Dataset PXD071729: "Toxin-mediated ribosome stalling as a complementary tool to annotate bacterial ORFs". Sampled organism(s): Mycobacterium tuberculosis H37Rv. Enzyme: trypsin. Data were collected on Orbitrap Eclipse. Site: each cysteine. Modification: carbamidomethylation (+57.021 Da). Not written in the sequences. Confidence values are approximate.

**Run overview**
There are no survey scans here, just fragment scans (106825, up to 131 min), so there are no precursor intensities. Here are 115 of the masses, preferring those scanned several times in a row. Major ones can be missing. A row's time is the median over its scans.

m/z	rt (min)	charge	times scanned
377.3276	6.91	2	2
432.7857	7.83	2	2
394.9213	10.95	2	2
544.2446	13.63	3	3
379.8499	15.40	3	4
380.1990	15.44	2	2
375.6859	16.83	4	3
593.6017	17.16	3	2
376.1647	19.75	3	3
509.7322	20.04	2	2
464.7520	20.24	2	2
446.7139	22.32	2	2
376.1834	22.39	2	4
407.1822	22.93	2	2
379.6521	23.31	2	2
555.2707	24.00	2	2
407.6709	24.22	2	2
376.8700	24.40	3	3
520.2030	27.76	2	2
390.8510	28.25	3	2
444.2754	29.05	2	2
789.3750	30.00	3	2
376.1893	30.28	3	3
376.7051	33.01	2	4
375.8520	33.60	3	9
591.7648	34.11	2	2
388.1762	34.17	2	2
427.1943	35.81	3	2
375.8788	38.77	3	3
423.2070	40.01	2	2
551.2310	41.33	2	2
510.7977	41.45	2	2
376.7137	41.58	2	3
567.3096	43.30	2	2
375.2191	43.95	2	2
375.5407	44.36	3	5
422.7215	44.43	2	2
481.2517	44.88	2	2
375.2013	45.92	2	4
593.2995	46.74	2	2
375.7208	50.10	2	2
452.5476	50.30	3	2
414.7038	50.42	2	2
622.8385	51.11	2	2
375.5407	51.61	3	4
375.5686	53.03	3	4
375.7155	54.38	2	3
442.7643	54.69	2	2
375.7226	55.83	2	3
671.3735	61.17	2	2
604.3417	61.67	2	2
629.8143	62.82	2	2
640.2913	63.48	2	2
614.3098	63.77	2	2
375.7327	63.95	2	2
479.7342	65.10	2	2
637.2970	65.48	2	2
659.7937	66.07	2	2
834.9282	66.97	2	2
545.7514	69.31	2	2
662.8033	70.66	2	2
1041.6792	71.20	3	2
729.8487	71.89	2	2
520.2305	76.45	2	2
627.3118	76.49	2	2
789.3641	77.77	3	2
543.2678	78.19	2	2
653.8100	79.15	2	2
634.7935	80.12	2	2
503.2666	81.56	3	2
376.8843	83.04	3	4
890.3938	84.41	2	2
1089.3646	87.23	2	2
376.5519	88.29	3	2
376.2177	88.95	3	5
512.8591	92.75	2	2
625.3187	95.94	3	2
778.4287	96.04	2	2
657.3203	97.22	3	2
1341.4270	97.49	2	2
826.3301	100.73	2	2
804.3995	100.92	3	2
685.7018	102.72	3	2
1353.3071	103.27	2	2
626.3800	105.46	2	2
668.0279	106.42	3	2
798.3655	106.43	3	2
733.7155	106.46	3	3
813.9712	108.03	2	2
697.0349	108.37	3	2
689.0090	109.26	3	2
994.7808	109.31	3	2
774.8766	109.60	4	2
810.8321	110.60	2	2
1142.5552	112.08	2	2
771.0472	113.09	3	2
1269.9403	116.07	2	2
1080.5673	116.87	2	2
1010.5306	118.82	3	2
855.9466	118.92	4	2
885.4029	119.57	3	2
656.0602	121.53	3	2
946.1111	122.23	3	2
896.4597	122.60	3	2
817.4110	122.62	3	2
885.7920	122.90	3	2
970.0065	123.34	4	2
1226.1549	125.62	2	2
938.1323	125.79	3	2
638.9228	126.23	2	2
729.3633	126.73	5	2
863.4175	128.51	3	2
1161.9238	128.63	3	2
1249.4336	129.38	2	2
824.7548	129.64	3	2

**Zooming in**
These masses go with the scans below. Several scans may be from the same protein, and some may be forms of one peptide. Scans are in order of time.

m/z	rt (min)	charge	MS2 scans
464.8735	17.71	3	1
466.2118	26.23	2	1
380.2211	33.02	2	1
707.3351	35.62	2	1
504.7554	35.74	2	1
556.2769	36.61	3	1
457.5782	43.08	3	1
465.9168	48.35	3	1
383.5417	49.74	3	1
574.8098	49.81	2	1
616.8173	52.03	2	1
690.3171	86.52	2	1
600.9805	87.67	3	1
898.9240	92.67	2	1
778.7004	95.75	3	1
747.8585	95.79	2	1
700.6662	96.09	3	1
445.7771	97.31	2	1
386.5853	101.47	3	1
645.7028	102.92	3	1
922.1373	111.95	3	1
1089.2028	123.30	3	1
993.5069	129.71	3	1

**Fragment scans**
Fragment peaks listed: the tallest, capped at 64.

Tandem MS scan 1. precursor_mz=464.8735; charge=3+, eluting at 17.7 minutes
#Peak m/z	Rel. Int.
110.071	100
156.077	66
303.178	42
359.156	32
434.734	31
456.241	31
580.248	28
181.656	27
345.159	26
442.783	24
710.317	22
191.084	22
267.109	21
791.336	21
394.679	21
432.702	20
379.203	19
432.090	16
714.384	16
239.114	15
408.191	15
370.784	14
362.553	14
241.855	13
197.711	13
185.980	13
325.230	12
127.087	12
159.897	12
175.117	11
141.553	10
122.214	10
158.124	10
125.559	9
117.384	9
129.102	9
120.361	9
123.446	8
Candidate peptides: none found

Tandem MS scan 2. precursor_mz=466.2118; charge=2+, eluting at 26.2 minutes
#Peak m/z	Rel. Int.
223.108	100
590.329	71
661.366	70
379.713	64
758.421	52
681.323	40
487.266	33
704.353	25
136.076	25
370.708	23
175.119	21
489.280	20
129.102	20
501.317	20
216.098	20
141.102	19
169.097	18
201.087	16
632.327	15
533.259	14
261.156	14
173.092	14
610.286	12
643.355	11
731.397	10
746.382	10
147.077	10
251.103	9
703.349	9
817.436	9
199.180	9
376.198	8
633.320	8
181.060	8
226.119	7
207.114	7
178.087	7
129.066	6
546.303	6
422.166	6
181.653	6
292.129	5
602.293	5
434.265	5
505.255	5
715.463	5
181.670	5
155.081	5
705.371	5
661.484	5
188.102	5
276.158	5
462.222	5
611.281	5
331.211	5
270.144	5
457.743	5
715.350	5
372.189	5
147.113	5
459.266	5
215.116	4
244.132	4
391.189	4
Candidate peptides:
  SYAGYENK, 0.55
From: Transcription termination/antitermination protein NusG (nusG, P9WIU9), if the peptide is right
Fragment assignments: 129.102: y1-H2O, 136.076: immonium Y, 147.113: y1, 223.108: a2, 244.132: y2-NH3, 251.103: b2, 261.156: y2, 292.129: internal YAG, 372.189: y3-H2O, 610.286: y5, 681.323: y6

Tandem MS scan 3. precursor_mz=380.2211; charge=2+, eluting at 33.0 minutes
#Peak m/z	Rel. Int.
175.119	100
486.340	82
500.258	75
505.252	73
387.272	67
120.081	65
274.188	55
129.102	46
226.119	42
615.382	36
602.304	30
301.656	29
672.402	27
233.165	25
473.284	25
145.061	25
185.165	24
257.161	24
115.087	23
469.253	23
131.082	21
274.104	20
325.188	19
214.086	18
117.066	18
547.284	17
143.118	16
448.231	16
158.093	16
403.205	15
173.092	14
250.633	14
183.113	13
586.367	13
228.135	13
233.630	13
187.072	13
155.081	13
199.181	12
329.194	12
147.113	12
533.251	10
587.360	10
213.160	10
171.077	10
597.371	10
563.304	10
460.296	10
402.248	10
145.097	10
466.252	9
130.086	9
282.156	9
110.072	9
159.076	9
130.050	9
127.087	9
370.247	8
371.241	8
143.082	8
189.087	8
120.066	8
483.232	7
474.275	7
Candidate peptides:
  SGEVIVR, 0.99
From: Lipid II isoglutaminyl synthase (glutamine-hydrolyzing) subunit MurT (murT, I6Y4C7)
Fragment assignments: 117.066: a2, 145.061: b2, 158.093: y1-NH3, 175.119: y1, 257.161: y2-NH3, 274.104: b3, 274.188: y2, 370.247: y3-NH3, 387.272: y3, 486.340: y4, 597.371: y5-H2O, 615.382: y5, 672.402: y6

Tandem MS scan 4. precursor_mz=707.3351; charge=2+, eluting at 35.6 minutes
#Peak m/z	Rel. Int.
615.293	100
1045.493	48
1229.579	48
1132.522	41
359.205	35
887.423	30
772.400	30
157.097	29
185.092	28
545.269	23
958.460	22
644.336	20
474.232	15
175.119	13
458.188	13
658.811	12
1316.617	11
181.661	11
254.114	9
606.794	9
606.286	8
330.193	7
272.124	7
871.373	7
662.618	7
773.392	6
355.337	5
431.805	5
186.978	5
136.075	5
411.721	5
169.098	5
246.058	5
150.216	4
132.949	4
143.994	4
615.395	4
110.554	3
Candidate peptides:
  PSPSSADQVADSPR, 0.99
From: Conserved protein (Rv3210c, O05856)
Fragment assignments: 157.097: a2, 175.119: y1, 185.092: b2, 254.114: internal SPS-H2O, 272.124: internal SPS, 359.205: y3, 458.188: internal PSSAD, 474.232: y4, 545.269: y5, 606.286: y12-H2O++, 615.293: y12++, 644.336: y6, 658.811: y13++, 772.400: y7, 887.423: y8, 958.460: y9, 1045.493: y10, 1132.522: y11, 1229.579: y12, 1316.617: y13

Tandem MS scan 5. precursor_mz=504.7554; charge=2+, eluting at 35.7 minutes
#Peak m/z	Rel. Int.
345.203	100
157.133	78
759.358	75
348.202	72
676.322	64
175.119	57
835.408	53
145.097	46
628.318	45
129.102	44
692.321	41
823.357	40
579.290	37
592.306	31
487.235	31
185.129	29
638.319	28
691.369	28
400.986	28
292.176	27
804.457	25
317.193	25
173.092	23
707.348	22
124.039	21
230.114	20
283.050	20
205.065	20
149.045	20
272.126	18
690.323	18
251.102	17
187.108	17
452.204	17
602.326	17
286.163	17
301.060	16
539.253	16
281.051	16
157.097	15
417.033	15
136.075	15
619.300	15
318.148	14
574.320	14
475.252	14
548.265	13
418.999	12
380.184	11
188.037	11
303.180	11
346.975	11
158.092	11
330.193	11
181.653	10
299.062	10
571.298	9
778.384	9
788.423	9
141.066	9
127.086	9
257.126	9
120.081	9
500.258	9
Candidate peptides:
  GVDVVSAM(ox)SK, 0.80
From: Conserved protein (Rv3210c, O05856), if the peptide is right
Fragment assignments: 129.102: a2, 157.097: b2, 272.126: b3, 475.252: y5-CH4SO, 539.253: y5, 574.320: y6-CH4SO, 628.318: b7, 638.319: y6
Apparently also in the isolation window: TAGAQFDAAR, 2+, precursor 504.25. Ions: 173.092: b2, 175.119: y1, 230.114: b3, 317.193: y3, 579.290: y5, 707.348: y6, 778.384: y7, 835.408: y8

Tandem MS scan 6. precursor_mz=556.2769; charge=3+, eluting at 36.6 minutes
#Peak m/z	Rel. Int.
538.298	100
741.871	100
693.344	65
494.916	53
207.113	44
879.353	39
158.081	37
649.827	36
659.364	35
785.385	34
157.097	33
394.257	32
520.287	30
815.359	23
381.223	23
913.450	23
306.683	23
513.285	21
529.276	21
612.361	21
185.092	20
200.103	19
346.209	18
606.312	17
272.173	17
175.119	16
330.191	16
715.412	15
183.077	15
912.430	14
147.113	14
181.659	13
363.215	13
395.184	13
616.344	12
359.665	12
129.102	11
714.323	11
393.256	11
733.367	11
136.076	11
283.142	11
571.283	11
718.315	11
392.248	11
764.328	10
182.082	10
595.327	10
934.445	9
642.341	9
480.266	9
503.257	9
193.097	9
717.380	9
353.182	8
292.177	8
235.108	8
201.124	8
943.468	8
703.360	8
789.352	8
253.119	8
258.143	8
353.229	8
Against scan 4, this peptide measures about 253.15 Da heavier. Recurring here: scan 4's b2 and y1. Shifted by that mass, divided by the ion's charge: that scan's y3 to 612.361 (y5 here), y12++ to 741.871 (y14++ here), y13++ to 785.385 (y15++ here).
Candidate peptides:
  PSPSSADQVADSPRPR, 0.99
From: Conserved protein (Rv3210c, O05856)
Fragment assignments: 157.097: a2, 175.119: y1, 185.092: b2, 272.173: y2, 306.683: y5++, 494.916: y14+++, 513.285: y9++, 595.327: y5-NH3, 606.312: y11++, 612.361: y5, 649.827: y12++, 693.344: y13++, 741.871: y14++, 785.385: y15++

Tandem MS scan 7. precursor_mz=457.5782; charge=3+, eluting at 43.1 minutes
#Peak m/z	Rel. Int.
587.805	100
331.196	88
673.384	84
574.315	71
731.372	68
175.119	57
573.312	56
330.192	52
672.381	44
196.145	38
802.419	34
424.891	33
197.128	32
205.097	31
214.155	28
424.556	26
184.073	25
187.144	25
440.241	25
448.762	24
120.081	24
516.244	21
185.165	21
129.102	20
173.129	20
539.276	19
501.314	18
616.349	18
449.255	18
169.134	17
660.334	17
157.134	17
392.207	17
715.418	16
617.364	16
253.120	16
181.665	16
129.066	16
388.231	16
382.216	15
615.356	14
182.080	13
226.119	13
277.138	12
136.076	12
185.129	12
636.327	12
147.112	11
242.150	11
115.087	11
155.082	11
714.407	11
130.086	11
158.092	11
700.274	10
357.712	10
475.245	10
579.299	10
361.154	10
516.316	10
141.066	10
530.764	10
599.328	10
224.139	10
Candidate peptides:
  VPPQADTFSRPR, 0.98
From: Serine/threonine protein phosphatase PstP (pstP, P9WHW5)
Fragment assignments: 120.081: immonium F, 158.092: y1-NH3, 169.134: a2, 175.119: y1, 197.128: b2, 382.216: y6++, 392.207: y10+++, 424.556: y11+++, 424.891: y11+++ iso1, 475.245: y8++, 530.764: y9-NH3++, 539.276: y9++, 587.805: y10++, 636.327: y11++

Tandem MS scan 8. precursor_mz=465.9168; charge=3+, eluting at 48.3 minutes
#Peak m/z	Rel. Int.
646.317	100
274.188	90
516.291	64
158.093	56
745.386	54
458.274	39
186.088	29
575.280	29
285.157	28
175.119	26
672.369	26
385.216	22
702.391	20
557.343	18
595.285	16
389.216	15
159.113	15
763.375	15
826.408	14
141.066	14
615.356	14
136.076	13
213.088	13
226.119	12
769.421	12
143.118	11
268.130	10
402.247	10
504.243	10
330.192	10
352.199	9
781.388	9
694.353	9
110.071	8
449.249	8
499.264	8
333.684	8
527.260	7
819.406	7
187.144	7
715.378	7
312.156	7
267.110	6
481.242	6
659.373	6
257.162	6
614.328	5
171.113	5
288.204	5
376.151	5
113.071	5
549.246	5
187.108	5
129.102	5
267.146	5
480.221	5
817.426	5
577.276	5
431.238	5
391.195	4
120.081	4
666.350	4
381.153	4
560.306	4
Candidate peptides:
  TIHEGGVSVNNIR, 0.99
From: Tyrosine--tRNA ligase (tyrS, P9WFT1)
Fragment assignments: 110.071: immonium H, 158.093: y1-NH3, 175.119: y1, 187.144: a2, 288.204: y2, 352.199: b3, 381.153: internal HEGG, 391.195: b8++, 402.247: y3, 449.249: y9-H2O++, 481.242: b4, 499.264: y4-NH3, 516.291: y4, 577.276: b6-H2O, 595.285: b6, 615.356: y5, 694.353: b7, 702.391: y6, 763.375: b8-H2O, 781.388: b8
Apparently also in the isolation window: YPDVPVSR, 2+, precursor 466.75. Ions: 376.151: b3, 458.274: y4, 557.343: y5, 672.369: y6, 769.421: y7

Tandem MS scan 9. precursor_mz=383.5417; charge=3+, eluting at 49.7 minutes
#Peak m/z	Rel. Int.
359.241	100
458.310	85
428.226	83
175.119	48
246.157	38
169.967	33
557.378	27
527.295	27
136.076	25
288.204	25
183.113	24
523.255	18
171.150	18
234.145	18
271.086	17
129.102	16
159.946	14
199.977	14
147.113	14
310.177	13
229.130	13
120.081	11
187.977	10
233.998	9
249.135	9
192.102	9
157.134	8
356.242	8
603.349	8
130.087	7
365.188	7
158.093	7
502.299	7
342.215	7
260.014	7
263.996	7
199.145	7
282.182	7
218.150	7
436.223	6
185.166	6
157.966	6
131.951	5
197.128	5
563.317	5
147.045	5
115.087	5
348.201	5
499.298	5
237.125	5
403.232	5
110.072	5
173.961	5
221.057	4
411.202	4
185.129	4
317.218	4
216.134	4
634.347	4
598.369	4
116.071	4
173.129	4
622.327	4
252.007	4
Candidate peptides:
  RGVDVVSAMSK, 0.99
From: Conserved protein (Rv3210c, O05856)
Fragment assignments: 129.102: y1-H2O, 130.087: y1-NH3, 147.113: y1, 216.134: y2-H2O, 234.145: y2, 365.188: y3, 411.202: b4-NH3, 428.226: b4, 436.223: y4, 499.298: a5, 523.255: y5, 527.295: b5, 622.327: y6

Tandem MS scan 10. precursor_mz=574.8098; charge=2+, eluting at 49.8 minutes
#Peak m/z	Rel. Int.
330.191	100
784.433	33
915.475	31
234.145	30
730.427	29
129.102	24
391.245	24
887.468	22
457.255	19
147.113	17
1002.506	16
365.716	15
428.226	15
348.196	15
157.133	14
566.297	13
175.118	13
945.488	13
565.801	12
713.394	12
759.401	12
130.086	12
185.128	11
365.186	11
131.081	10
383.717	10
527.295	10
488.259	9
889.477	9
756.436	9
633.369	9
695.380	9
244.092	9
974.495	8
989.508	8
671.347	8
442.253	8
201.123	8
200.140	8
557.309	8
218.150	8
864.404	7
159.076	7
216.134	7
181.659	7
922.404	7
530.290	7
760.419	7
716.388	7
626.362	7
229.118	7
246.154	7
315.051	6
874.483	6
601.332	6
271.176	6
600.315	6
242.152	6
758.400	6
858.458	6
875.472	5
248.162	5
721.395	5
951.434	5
The same neutral mass as scan 9, in a different charge state and at about the same time. The peaks in common include scan 9's b4, b5, y1, y2 and y3.
Candidate peptides:
  RGVDVVSAMSK, 0.99
From: Conserved protein (Rv3210c, O05856)
Fragment assignments: 129.102: y1-H2O, 130.086: y1-NH3, 147.113: y1, 216.134: y2-H2O, 234.145: y2, 348.196: b7-H2O++, 365.186: y3, 383.717: b8-H2O++, 428.226: b4, 527.295: b5, 565.801: prec-H2O++, 566.297: prec-NH3++, 626.362: b6, 695.380: b7-H2O, 713.394: b7, 721.395: y7, 756.436: a8, 784.433: b8, 915.475: b9, 974.495: y10-H2O, 1002.506: b10

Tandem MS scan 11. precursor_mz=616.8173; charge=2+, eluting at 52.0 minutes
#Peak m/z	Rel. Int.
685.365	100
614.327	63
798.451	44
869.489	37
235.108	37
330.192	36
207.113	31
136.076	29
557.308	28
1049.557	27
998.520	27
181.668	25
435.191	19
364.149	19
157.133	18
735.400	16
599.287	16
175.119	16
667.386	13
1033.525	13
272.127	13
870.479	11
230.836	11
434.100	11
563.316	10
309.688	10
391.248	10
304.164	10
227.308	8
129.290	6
Candidate peptides:
  YAEALAGPGVER, 0.99
From: Ribosomal RNA small subunit methyltransferase G (rsmG, P9WGW9)
Fragment assignments: 136.076: immonium Y, 175.119: y1, 207.113: a2, 235.108: b2, 272.127: internal AEA, 304.164: y2, 364.149: b3, 435.191: b4, 557.308: y5, 614.327: y6, 685.365: y7, 798.451: y8, 869.489: y9, 998.520: y10

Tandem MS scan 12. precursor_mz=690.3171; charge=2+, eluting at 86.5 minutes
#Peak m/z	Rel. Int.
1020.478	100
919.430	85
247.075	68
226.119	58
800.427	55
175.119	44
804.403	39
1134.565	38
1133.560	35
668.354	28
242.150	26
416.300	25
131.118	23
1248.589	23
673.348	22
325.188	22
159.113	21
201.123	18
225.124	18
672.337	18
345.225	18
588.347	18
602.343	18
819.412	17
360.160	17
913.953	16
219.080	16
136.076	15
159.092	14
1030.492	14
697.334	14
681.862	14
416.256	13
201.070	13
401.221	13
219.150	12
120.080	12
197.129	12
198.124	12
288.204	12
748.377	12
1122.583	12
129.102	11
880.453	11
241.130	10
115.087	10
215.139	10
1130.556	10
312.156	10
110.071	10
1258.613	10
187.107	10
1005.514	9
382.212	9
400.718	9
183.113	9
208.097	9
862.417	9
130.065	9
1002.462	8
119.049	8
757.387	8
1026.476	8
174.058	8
Candidate peptides:
  MDLTDDSWAAVR, 0.99
From: Transcription termination/antitermination protein NusG (nusG, P9WIU9)
Fragment assignments: 159.092: immonium W, 175.119: y1, 197.129: internal LT-H2O, 215.139: internal LT, 219.080: a2, 242.150: internal AAV, 247.075: b2, 345.225: y3, 360.160: b3, 602.343: y5, 804.403: y7, 919.430: y8, 1002.462: y9-H2O, 1020.478: y9, 1133.560: y10, 1134.565: y10 iso1, 1248.589: y11

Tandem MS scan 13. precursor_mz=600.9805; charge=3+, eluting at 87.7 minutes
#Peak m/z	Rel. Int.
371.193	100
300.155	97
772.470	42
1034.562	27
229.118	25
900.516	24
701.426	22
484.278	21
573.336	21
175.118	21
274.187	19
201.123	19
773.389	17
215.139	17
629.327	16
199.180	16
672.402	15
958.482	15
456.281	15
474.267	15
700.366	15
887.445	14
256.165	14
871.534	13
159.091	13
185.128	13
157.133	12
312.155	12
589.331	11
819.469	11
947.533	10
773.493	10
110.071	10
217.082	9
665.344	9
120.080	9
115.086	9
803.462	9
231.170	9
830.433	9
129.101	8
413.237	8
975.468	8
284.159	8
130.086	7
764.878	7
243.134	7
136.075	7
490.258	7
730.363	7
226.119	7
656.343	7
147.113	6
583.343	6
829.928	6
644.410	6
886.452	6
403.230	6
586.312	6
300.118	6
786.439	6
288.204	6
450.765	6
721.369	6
Candidate peptides:
  AALSETGHSQFVVAEVR, 0.99
From: Conserved protein (Rv3210c, O05856)
Fragment assignments: 110.071: immonium H, 115.086: a2, 120.080: immonium F, 175.118: y1, 256.165: b3, 274.187: y2, 300.155: internal VAE, 403.230: y3, 474.267: y4, 573.336: y5, 586.312: y10++, 656.343: y12-H2O++, 665.344: y12++, 672.402: y6, 764.878: y14-NH3++, 773.389: y14++, 819.469: y7, 829.928: y15++, 830.433: y15++ iso1, 947.533: y8, 1034.562: y9

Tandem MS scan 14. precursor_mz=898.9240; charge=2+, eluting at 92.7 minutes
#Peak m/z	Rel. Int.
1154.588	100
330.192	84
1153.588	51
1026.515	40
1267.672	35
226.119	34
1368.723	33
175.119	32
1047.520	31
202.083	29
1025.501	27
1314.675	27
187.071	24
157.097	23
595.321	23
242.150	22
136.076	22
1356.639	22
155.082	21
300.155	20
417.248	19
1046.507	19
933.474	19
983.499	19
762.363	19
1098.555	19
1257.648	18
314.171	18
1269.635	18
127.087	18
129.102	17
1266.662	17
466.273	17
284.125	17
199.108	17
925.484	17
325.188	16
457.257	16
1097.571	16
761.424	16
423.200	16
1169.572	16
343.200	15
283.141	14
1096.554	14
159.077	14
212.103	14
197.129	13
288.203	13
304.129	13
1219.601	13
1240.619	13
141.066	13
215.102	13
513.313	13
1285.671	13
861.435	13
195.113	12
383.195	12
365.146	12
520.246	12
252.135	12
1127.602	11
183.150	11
Candidate peptides:
  SNYYVADYAGSVSIMR with an M+1 precursor, 0.55
From: Serine/threonine protein phosphatase PstP (pstP, P9WHW5), if the peptide is right
Fragment assignments: 136.076: immonium Y, 175.119: y1, 202.083: b2, 365.146: b3, 983.499: y9, 1169.572: y11

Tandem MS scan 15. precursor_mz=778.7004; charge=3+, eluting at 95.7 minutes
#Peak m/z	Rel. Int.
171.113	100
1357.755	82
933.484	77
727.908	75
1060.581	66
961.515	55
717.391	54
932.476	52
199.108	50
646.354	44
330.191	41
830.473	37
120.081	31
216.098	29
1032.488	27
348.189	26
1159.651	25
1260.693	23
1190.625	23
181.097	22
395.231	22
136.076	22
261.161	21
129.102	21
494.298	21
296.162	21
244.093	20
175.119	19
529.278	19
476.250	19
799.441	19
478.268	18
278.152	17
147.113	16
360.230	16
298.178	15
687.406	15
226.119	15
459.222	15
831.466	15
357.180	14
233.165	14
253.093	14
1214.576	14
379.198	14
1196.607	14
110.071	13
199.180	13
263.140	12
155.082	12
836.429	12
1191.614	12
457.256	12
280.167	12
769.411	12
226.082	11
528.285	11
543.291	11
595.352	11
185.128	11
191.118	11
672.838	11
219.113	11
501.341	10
Candidate peptides:
  NELSQISYGQSGGPLDCHLMK, 0.90
From: Serine/threonine protein phosphatase PstP (pstP, P9WHW5)
Fragment assignments: 110.071: immonium H, 129.102: y1-H2O, 136.076: immonium Y, 147.113: y1, 216.098: a2, 226.082: b2-H2O, 244.093: b2, 278.152: y2, 357.180: b3, 1214.576: y11
Apparently also in the isolation window: TPPTVVMLAGLQGSGK, 2+, precursor 778.43. Ions: 199.108: b2, 296.162: b3, 348.189: y4, 476.250: y5, 646.354: y7, 717.391: y8, 830.473: y9, 961.515: y10, 1060.581: y11, 1159.651: y12, 1260.693: y13, 1357.755: y14

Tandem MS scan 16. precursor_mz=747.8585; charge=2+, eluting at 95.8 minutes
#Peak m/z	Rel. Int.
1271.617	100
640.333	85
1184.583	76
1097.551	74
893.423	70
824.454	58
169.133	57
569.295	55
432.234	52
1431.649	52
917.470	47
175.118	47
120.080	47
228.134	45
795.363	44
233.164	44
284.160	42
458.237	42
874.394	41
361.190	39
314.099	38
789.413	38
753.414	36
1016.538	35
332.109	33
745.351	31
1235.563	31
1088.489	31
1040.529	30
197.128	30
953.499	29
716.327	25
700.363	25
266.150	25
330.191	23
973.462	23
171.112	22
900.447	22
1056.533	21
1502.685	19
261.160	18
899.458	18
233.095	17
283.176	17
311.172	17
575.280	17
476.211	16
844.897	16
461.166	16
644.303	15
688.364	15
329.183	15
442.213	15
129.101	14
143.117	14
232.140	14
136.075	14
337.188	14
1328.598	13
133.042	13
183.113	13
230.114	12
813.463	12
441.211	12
Candidate peptides:
  DDTFVQTLVDEGR, 0.99
From: Serine/threonine protein phosphatase PstP (pstP, P9WHW5)
Fragment assignments: 120.080: immonium F, 175.118: y1, 232.140: y2, 314.099: b3-H2O, 332.109: b3, 461.166: b4-H2O, 476.211: y4, 575.280: y5, 688.364: y6, 789.413: y7, 899.458: y8-H2O, 900.447: y8-NH3, 917.470: y8, 1016.538: y9

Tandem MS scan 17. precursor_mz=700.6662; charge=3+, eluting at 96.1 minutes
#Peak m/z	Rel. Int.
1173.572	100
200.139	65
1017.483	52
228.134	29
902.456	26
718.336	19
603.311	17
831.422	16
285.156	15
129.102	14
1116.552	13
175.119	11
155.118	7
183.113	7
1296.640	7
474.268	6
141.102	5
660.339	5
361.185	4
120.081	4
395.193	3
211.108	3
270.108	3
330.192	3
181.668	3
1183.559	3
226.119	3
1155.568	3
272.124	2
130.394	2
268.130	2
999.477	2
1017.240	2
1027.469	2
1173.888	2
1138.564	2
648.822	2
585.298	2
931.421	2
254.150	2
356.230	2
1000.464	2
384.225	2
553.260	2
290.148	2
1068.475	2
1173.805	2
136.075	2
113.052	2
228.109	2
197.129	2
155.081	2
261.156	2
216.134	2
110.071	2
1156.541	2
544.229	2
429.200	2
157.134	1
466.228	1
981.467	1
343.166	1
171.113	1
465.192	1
Candidate peptides:
  SKPGDWYVVHSYAGYENK, 0.90
From: Transcription termination/antitermination protein NusG (nusG, P9WIU9)
Fragment assignments: 110.071: immonium H, 129.102: y1-H2O, 136.075: immonium Y, 216.134: b2, 261.156: y2, 268.130: y4-H2O++, 553.260: y4, 585.298: b10++, 931.421: y8, 1068.475: y9
Apparently also in the isolation window: NIGVDALDELADR, 2+, precursor 700.85. Ions: 175.119: y1, 228.134: b2, 285.156: b3, 290.148: y2, 361.185: y3, 384.225: b4, 474.268: y4, 603.311: y5, 718.336: y6, 831.422: y7, 902.456: y8, 1017.483: y9, 1116.552: y10, 1173.572: y11

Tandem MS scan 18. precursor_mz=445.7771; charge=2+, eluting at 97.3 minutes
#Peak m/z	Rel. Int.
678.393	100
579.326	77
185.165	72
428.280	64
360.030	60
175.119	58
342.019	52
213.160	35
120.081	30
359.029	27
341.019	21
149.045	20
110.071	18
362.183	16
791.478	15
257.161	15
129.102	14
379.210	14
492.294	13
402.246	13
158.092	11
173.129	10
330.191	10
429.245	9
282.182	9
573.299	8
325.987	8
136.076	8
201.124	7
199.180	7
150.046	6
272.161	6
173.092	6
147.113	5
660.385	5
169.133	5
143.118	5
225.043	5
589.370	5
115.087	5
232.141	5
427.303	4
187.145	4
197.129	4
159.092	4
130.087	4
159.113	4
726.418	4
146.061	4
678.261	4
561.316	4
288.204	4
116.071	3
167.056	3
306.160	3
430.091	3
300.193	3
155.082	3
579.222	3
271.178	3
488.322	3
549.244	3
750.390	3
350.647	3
Candidate peptides:
  VLVSIFGR, 0.99
From: Transcription termination/antitermination protein NusG (nusG, P9WIU9)
Fragment assignments: 120.081: immonium F, 158.092: y1-NH3, 173.129: internal SI-CO, 175.119: y1, 185.165: a2, 201.124: internal SI, 213.160: b2, 232.141: y2, 282.182: internal LVS-H2O, 300.193: internal LVS, 362.183: y3-NH3, 379.210: y3, 492.294: y4, 561.316: y5-H2O, 579.326: y5, 660.385: y6-H2O, 678.393: y6, 791.478: y7

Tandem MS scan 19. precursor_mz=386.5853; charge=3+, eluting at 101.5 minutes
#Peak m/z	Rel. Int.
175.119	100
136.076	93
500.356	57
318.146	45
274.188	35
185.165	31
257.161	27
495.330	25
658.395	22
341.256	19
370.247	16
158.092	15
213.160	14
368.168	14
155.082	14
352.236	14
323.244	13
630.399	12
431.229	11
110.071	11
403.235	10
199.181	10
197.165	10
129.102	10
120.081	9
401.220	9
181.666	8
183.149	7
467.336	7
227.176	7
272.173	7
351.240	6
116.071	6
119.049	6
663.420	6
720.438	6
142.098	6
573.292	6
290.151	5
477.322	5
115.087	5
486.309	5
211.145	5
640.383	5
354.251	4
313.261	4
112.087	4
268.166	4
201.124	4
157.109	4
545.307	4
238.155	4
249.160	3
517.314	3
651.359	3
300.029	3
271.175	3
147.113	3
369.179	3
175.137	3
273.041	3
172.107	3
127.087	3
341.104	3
Candidate peptides:
  KVLPGYILVR, 0.99
From: Transcription termination/antitermination protein NusG (nusG, P9WIU9)
Fragment assignments: 112.087: immonium R-NH3, 127.087: internal PG-CO, 136.076: immonium Y, 155.082: internal PG, 157.109: y1-H2O, 158.092: y1-NH3, 175.119: y1, 185.165: internal VL-CO, 199.181: internal IL-CO, 211.145: b2-NH3, 213.160: internal VL, 227.176: internal IL, 257.161: y2-NH3, 268.166: internal LPG, 274.188: y2, 313.261: a3, 318.146: internal PGY, 323.244: b3-H2O, 341.256: b3, 370.247: y3-NH3, 431.229: internal LPGY, 467.336: a5, 477.322: b5-H2O, 495.330: b5, 500.356: y4, 630.399: a6, 640.383: b6-H2O, 658.395: b6, 663.420: y5, 720.438: y6

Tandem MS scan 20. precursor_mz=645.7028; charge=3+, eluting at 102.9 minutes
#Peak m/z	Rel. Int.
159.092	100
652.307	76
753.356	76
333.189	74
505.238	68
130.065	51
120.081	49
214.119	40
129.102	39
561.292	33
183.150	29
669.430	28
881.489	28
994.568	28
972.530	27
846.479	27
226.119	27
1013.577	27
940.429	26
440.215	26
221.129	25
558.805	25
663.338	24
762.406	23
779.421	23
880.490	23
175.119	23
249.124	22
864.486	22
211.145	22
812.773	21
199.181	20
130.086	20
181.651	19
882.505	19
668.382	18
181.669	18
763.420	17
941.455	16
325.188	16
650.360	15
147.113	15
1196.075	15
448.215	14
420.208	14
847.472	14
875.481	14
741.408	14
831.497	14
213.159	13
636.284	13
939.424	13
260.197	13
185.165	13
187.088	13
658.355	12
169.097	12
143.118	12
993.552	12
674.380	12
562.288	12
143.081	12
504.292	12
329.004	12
Candidate peptides:
  LGATVHALTVPLVTAADGTK, 0.99
From: Tyrosine--tRNA ligase (tyrS, P9WFT1)
Fragment assignments: 129.102: y1-H2O, 130.086: y1-NH3, 143.118: a2, 147.113: y1, 325.188: b4-H2O, 420.208: y4, 562.288: y6, 650.360: b7, 663.338: y7, 762.406: y8, 846.479: b9-H2O, 847.472: y17++, 864.486: b9, 875.481: y9, 972.530: y10
Apparently also in the isolation window: VNVKPQVDLWTFGDTGR, 3+, precursor 644.67. Ions: 175.119: y1, 214.119: b2, 333.189: y3, 448.215: y4, 505.238: y5, 652.307: y6, 753.356: y7, 880.490: b8, 939.424: y8

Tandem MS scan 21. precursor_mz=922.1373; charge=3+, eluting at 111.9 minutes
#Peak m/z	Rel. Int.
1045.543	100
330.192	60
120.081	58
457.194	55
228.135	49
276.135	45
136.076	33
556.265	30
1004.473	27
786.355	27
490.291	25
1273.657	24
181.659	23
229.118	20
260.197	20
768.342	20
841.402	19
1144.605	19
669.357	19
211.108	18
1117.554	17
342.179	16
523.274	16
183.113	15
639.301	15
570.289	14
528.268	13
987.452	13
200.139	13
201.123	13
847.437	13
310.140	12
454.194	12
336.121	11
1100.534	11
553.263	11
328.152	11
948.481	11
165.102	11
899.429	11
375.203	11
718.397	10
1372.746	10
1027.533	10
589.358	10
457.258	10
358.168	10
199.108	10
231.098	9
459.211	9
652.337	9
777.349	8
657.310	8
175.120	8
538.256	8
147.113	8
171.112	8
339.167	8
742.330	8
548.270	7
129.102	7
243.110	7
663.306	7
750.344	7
Candidate peptides:
  VQNLDVGDYIFQVEVPTEEVTEIK, 0.99
From: Transcription termination/antitermination protein NusG (nusG, P9WIU9)
Fragment assignments: 120.081: immonium F, 129.102: y1-H2O, 136.076: immonium Y, 147.113: y1, 171.112: internal PT-CO, 183.113: internal VT-H2O, 199.108: internal PT, 200.139: a2, 201.123: internal VT, 211.108: b2-NH3, 228.135: b2, 229.118: internal LD, 231.098: internal TE, 243.110: internal QN, 260.197: y2, 276.135: internal FQ, 310.140: internal PTE-H2O, 328.152: internal PTE, 336.121: internal GDY, 342.179: b3, 375.203: internal FQV, 457.194: internal PTEE, 459.211: internal TEEV, 490.291: y4, 523.274: y9++, 553.263: b5-NH3, 556.265: internal PTEEV, 570.289: b5, 589.358: y5, 652.337: b6-NH3, 657.310: internal PTEEVT, 669.357: b6, 718.397: y6, 841.402: b8, 847.437: y7, 948.481: y8, 987.452: b9-NH3, 1004.473: b9, 1027.533: y9-H2O, 1045.543: y9, 1100.534: b10-NH3, 1117.554: b10, 1144.605: y10, 1273.657: y11, 1372.746: y12

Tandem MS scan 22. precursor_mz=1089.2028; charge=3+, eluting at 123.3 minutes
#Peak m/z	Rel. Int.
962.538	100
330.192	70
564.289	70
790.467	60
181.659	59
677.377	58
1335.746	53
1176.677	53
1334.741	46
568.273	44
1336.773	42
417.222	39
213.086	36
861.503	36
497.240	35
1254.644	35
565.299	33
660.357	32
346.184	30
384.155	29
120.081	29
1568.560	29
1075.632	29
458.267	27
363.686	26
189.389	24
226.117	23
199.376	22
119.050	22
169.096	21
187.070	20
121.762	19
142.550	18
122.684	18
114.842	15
Candidate peptides:
  AGNSAIAAQVEMEPDLEGM(ox)GTTLTAILFAGNR with an M+1 precursor, 0.50
  AGNSAIAAQVEM(ox)EPDLEGMGTTLTAILFAGNR with an M+1 precursor, 0.35
  AGN(deam)SAIAAQVEM(ox)EPDLEGMGTTLTAILFAGNR, 0.05
From: Serine/threonine protein phosphatase PstP (pstP, P9WHW5)
Fragment assignments, assuming the first: 120.081: immonium F, 213.086: internal PD, 346.184: y3, 384.155: b5-NH3, 417.222: y4, 497.240: b6-NH3, 564.289: y5, 568.273: b7-NH3, 660.357: y6-NH3, 677.377: y6, 790.467: y7, 861.503: y8, 962.538: y9, 1075.632: y10, 1176.677: y11, 1334.741: y13, 1335.746: y13 iso1

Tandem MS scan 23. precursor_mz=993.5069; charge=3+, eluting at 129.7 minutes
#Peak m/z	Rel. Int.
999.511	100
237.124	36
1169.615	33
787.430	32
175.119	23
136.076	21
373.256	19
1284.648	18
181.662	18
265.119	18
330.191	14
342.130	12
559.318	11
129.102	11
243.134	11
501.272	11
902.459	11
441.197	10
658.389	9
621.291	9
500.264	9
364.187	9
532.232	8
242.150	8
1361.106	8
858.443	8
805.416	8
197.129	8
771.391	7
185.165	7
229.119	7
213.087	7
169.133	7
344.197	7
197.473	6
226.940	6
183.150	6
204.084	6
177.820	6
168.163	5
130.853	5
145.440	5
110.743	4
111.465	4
Candidate peptides:
  TYVADALAADLYLEIADGLPDEVADVVR with an M+1 precursor, 0.90
From: Conserved protein (Rv3210c, O05856)
Fragment assignments: 136.076: immonium Y, 175.119: y1, 213.087: internal PD, 229.119: internal DL, 237.124: a2, 243.134: internal LE, 265.119: b2, 342.130: internal PDE, 364.187: b3, 373.256: y3, 441.197: internal PDEV, 500.264: y9++, 559.318: y5, 621.291: b6, 658.389: y6, 787.430: y7, 805.416: b8, 858.443: b9-H2O, 902.459: y8, 999.511: y9, 1169.615: y11, 1284.648: y12

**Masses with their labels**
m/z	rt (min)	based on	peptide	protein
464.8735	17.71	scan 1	not assigned	-
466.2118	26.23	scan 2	SYAGYENK (uncertain)	nusG, if the peptide is right
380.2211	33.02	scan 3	SGEVIVR	murT
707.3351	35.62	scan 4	PSPSSADQVADSPR	Conserved protein (O05856)
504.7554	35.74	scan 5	GVDVVSAM(ox)SK (uncertain)	Conserved protein (O05856), if the peptide is right
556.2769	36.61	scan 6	PSPSSADQVADSPRPR	Conserved protein (O05856)
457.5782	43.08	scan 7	VPPQADTFSRPR	pstP
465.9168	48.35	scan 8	TIHEGGVSVNNIR	tyrS
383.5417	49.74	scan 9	RGVDVVSAMSK	Conserved protein (O05856)
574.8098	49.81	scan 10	RGVDVVSAMSK	Conserved protein (O05856)
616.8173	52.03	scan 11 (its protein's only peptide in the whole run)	YAEALAGPGVER	rsmG (rests on one peptide)
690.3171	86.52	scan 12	MDLTDDSWAAVR	nusG
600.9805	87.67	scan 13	AALSETGHSQFVVAEVR	Conserved protein (O05856)
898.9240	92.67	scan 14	SNYYVADYAGSVSIMR with an M+1 precursor (uncertain)	pstP, if the peptide is right
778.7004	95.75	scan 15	NELSQISYGQSGGPLDCHLMK	pstP
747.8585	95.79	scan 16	DDTFVQTLVDEGR	pstP
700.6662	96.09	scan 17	SKPGDWYVVHSYAGYENK	nusG
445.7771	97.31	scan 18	VLVSIFGR	nusG
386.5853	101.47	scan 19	KVLPGYILVR	nusG
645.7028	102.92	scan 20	LGATVHALTVPLVTAADGTK	tyrS
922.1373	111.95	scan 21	VQNLDVGDYIFQVEVPTEEVTEIK	nusG
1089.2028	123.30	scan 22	AGNSAIAAQVEMEPDLEGM(ox)GTTLTAILFAGNR with an M+1 precursor (modification uncertain)	pstP
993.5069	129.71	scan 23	TYVADALAADLYLEIADGLPDEVADVVR with an M+1 precursor	Conserved protein (O05856)

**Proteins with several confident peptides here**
- Scans 4, 6, 9, 10, 13 and 23: 5 peptides of Conserved protein (Rv3210c, O05856). These scans cover residues 2-17, 80-90 and 114-158 of its 231 residues. Scan 5 may belong here too.
- Scans 7, 15, 16 and 22: 4 peptides of Serine/threonine protein phosphatase PstP (pstP, P9WHW5). These scans cover residues 79-110, 135-147, 284-295 and 364-384 of its 514 residues. Scan 14 may belong here too.
- Scans 8 and 20: 2 peptides of Tyrosine--tRNA ligase (tyrS, P9WFT1). These scans cover residues 212-231 and 377-389 of its 424 residues.
- Scans 12, 17, 18, 19 and 21: 5 peptides of Transcription termination/antitermination protein NusG (nusG, P9WIU9). These scans cover residues 44-61, 70-93, 103-124 and 217-224 of its 238 residues. Scan 2 may belong here too.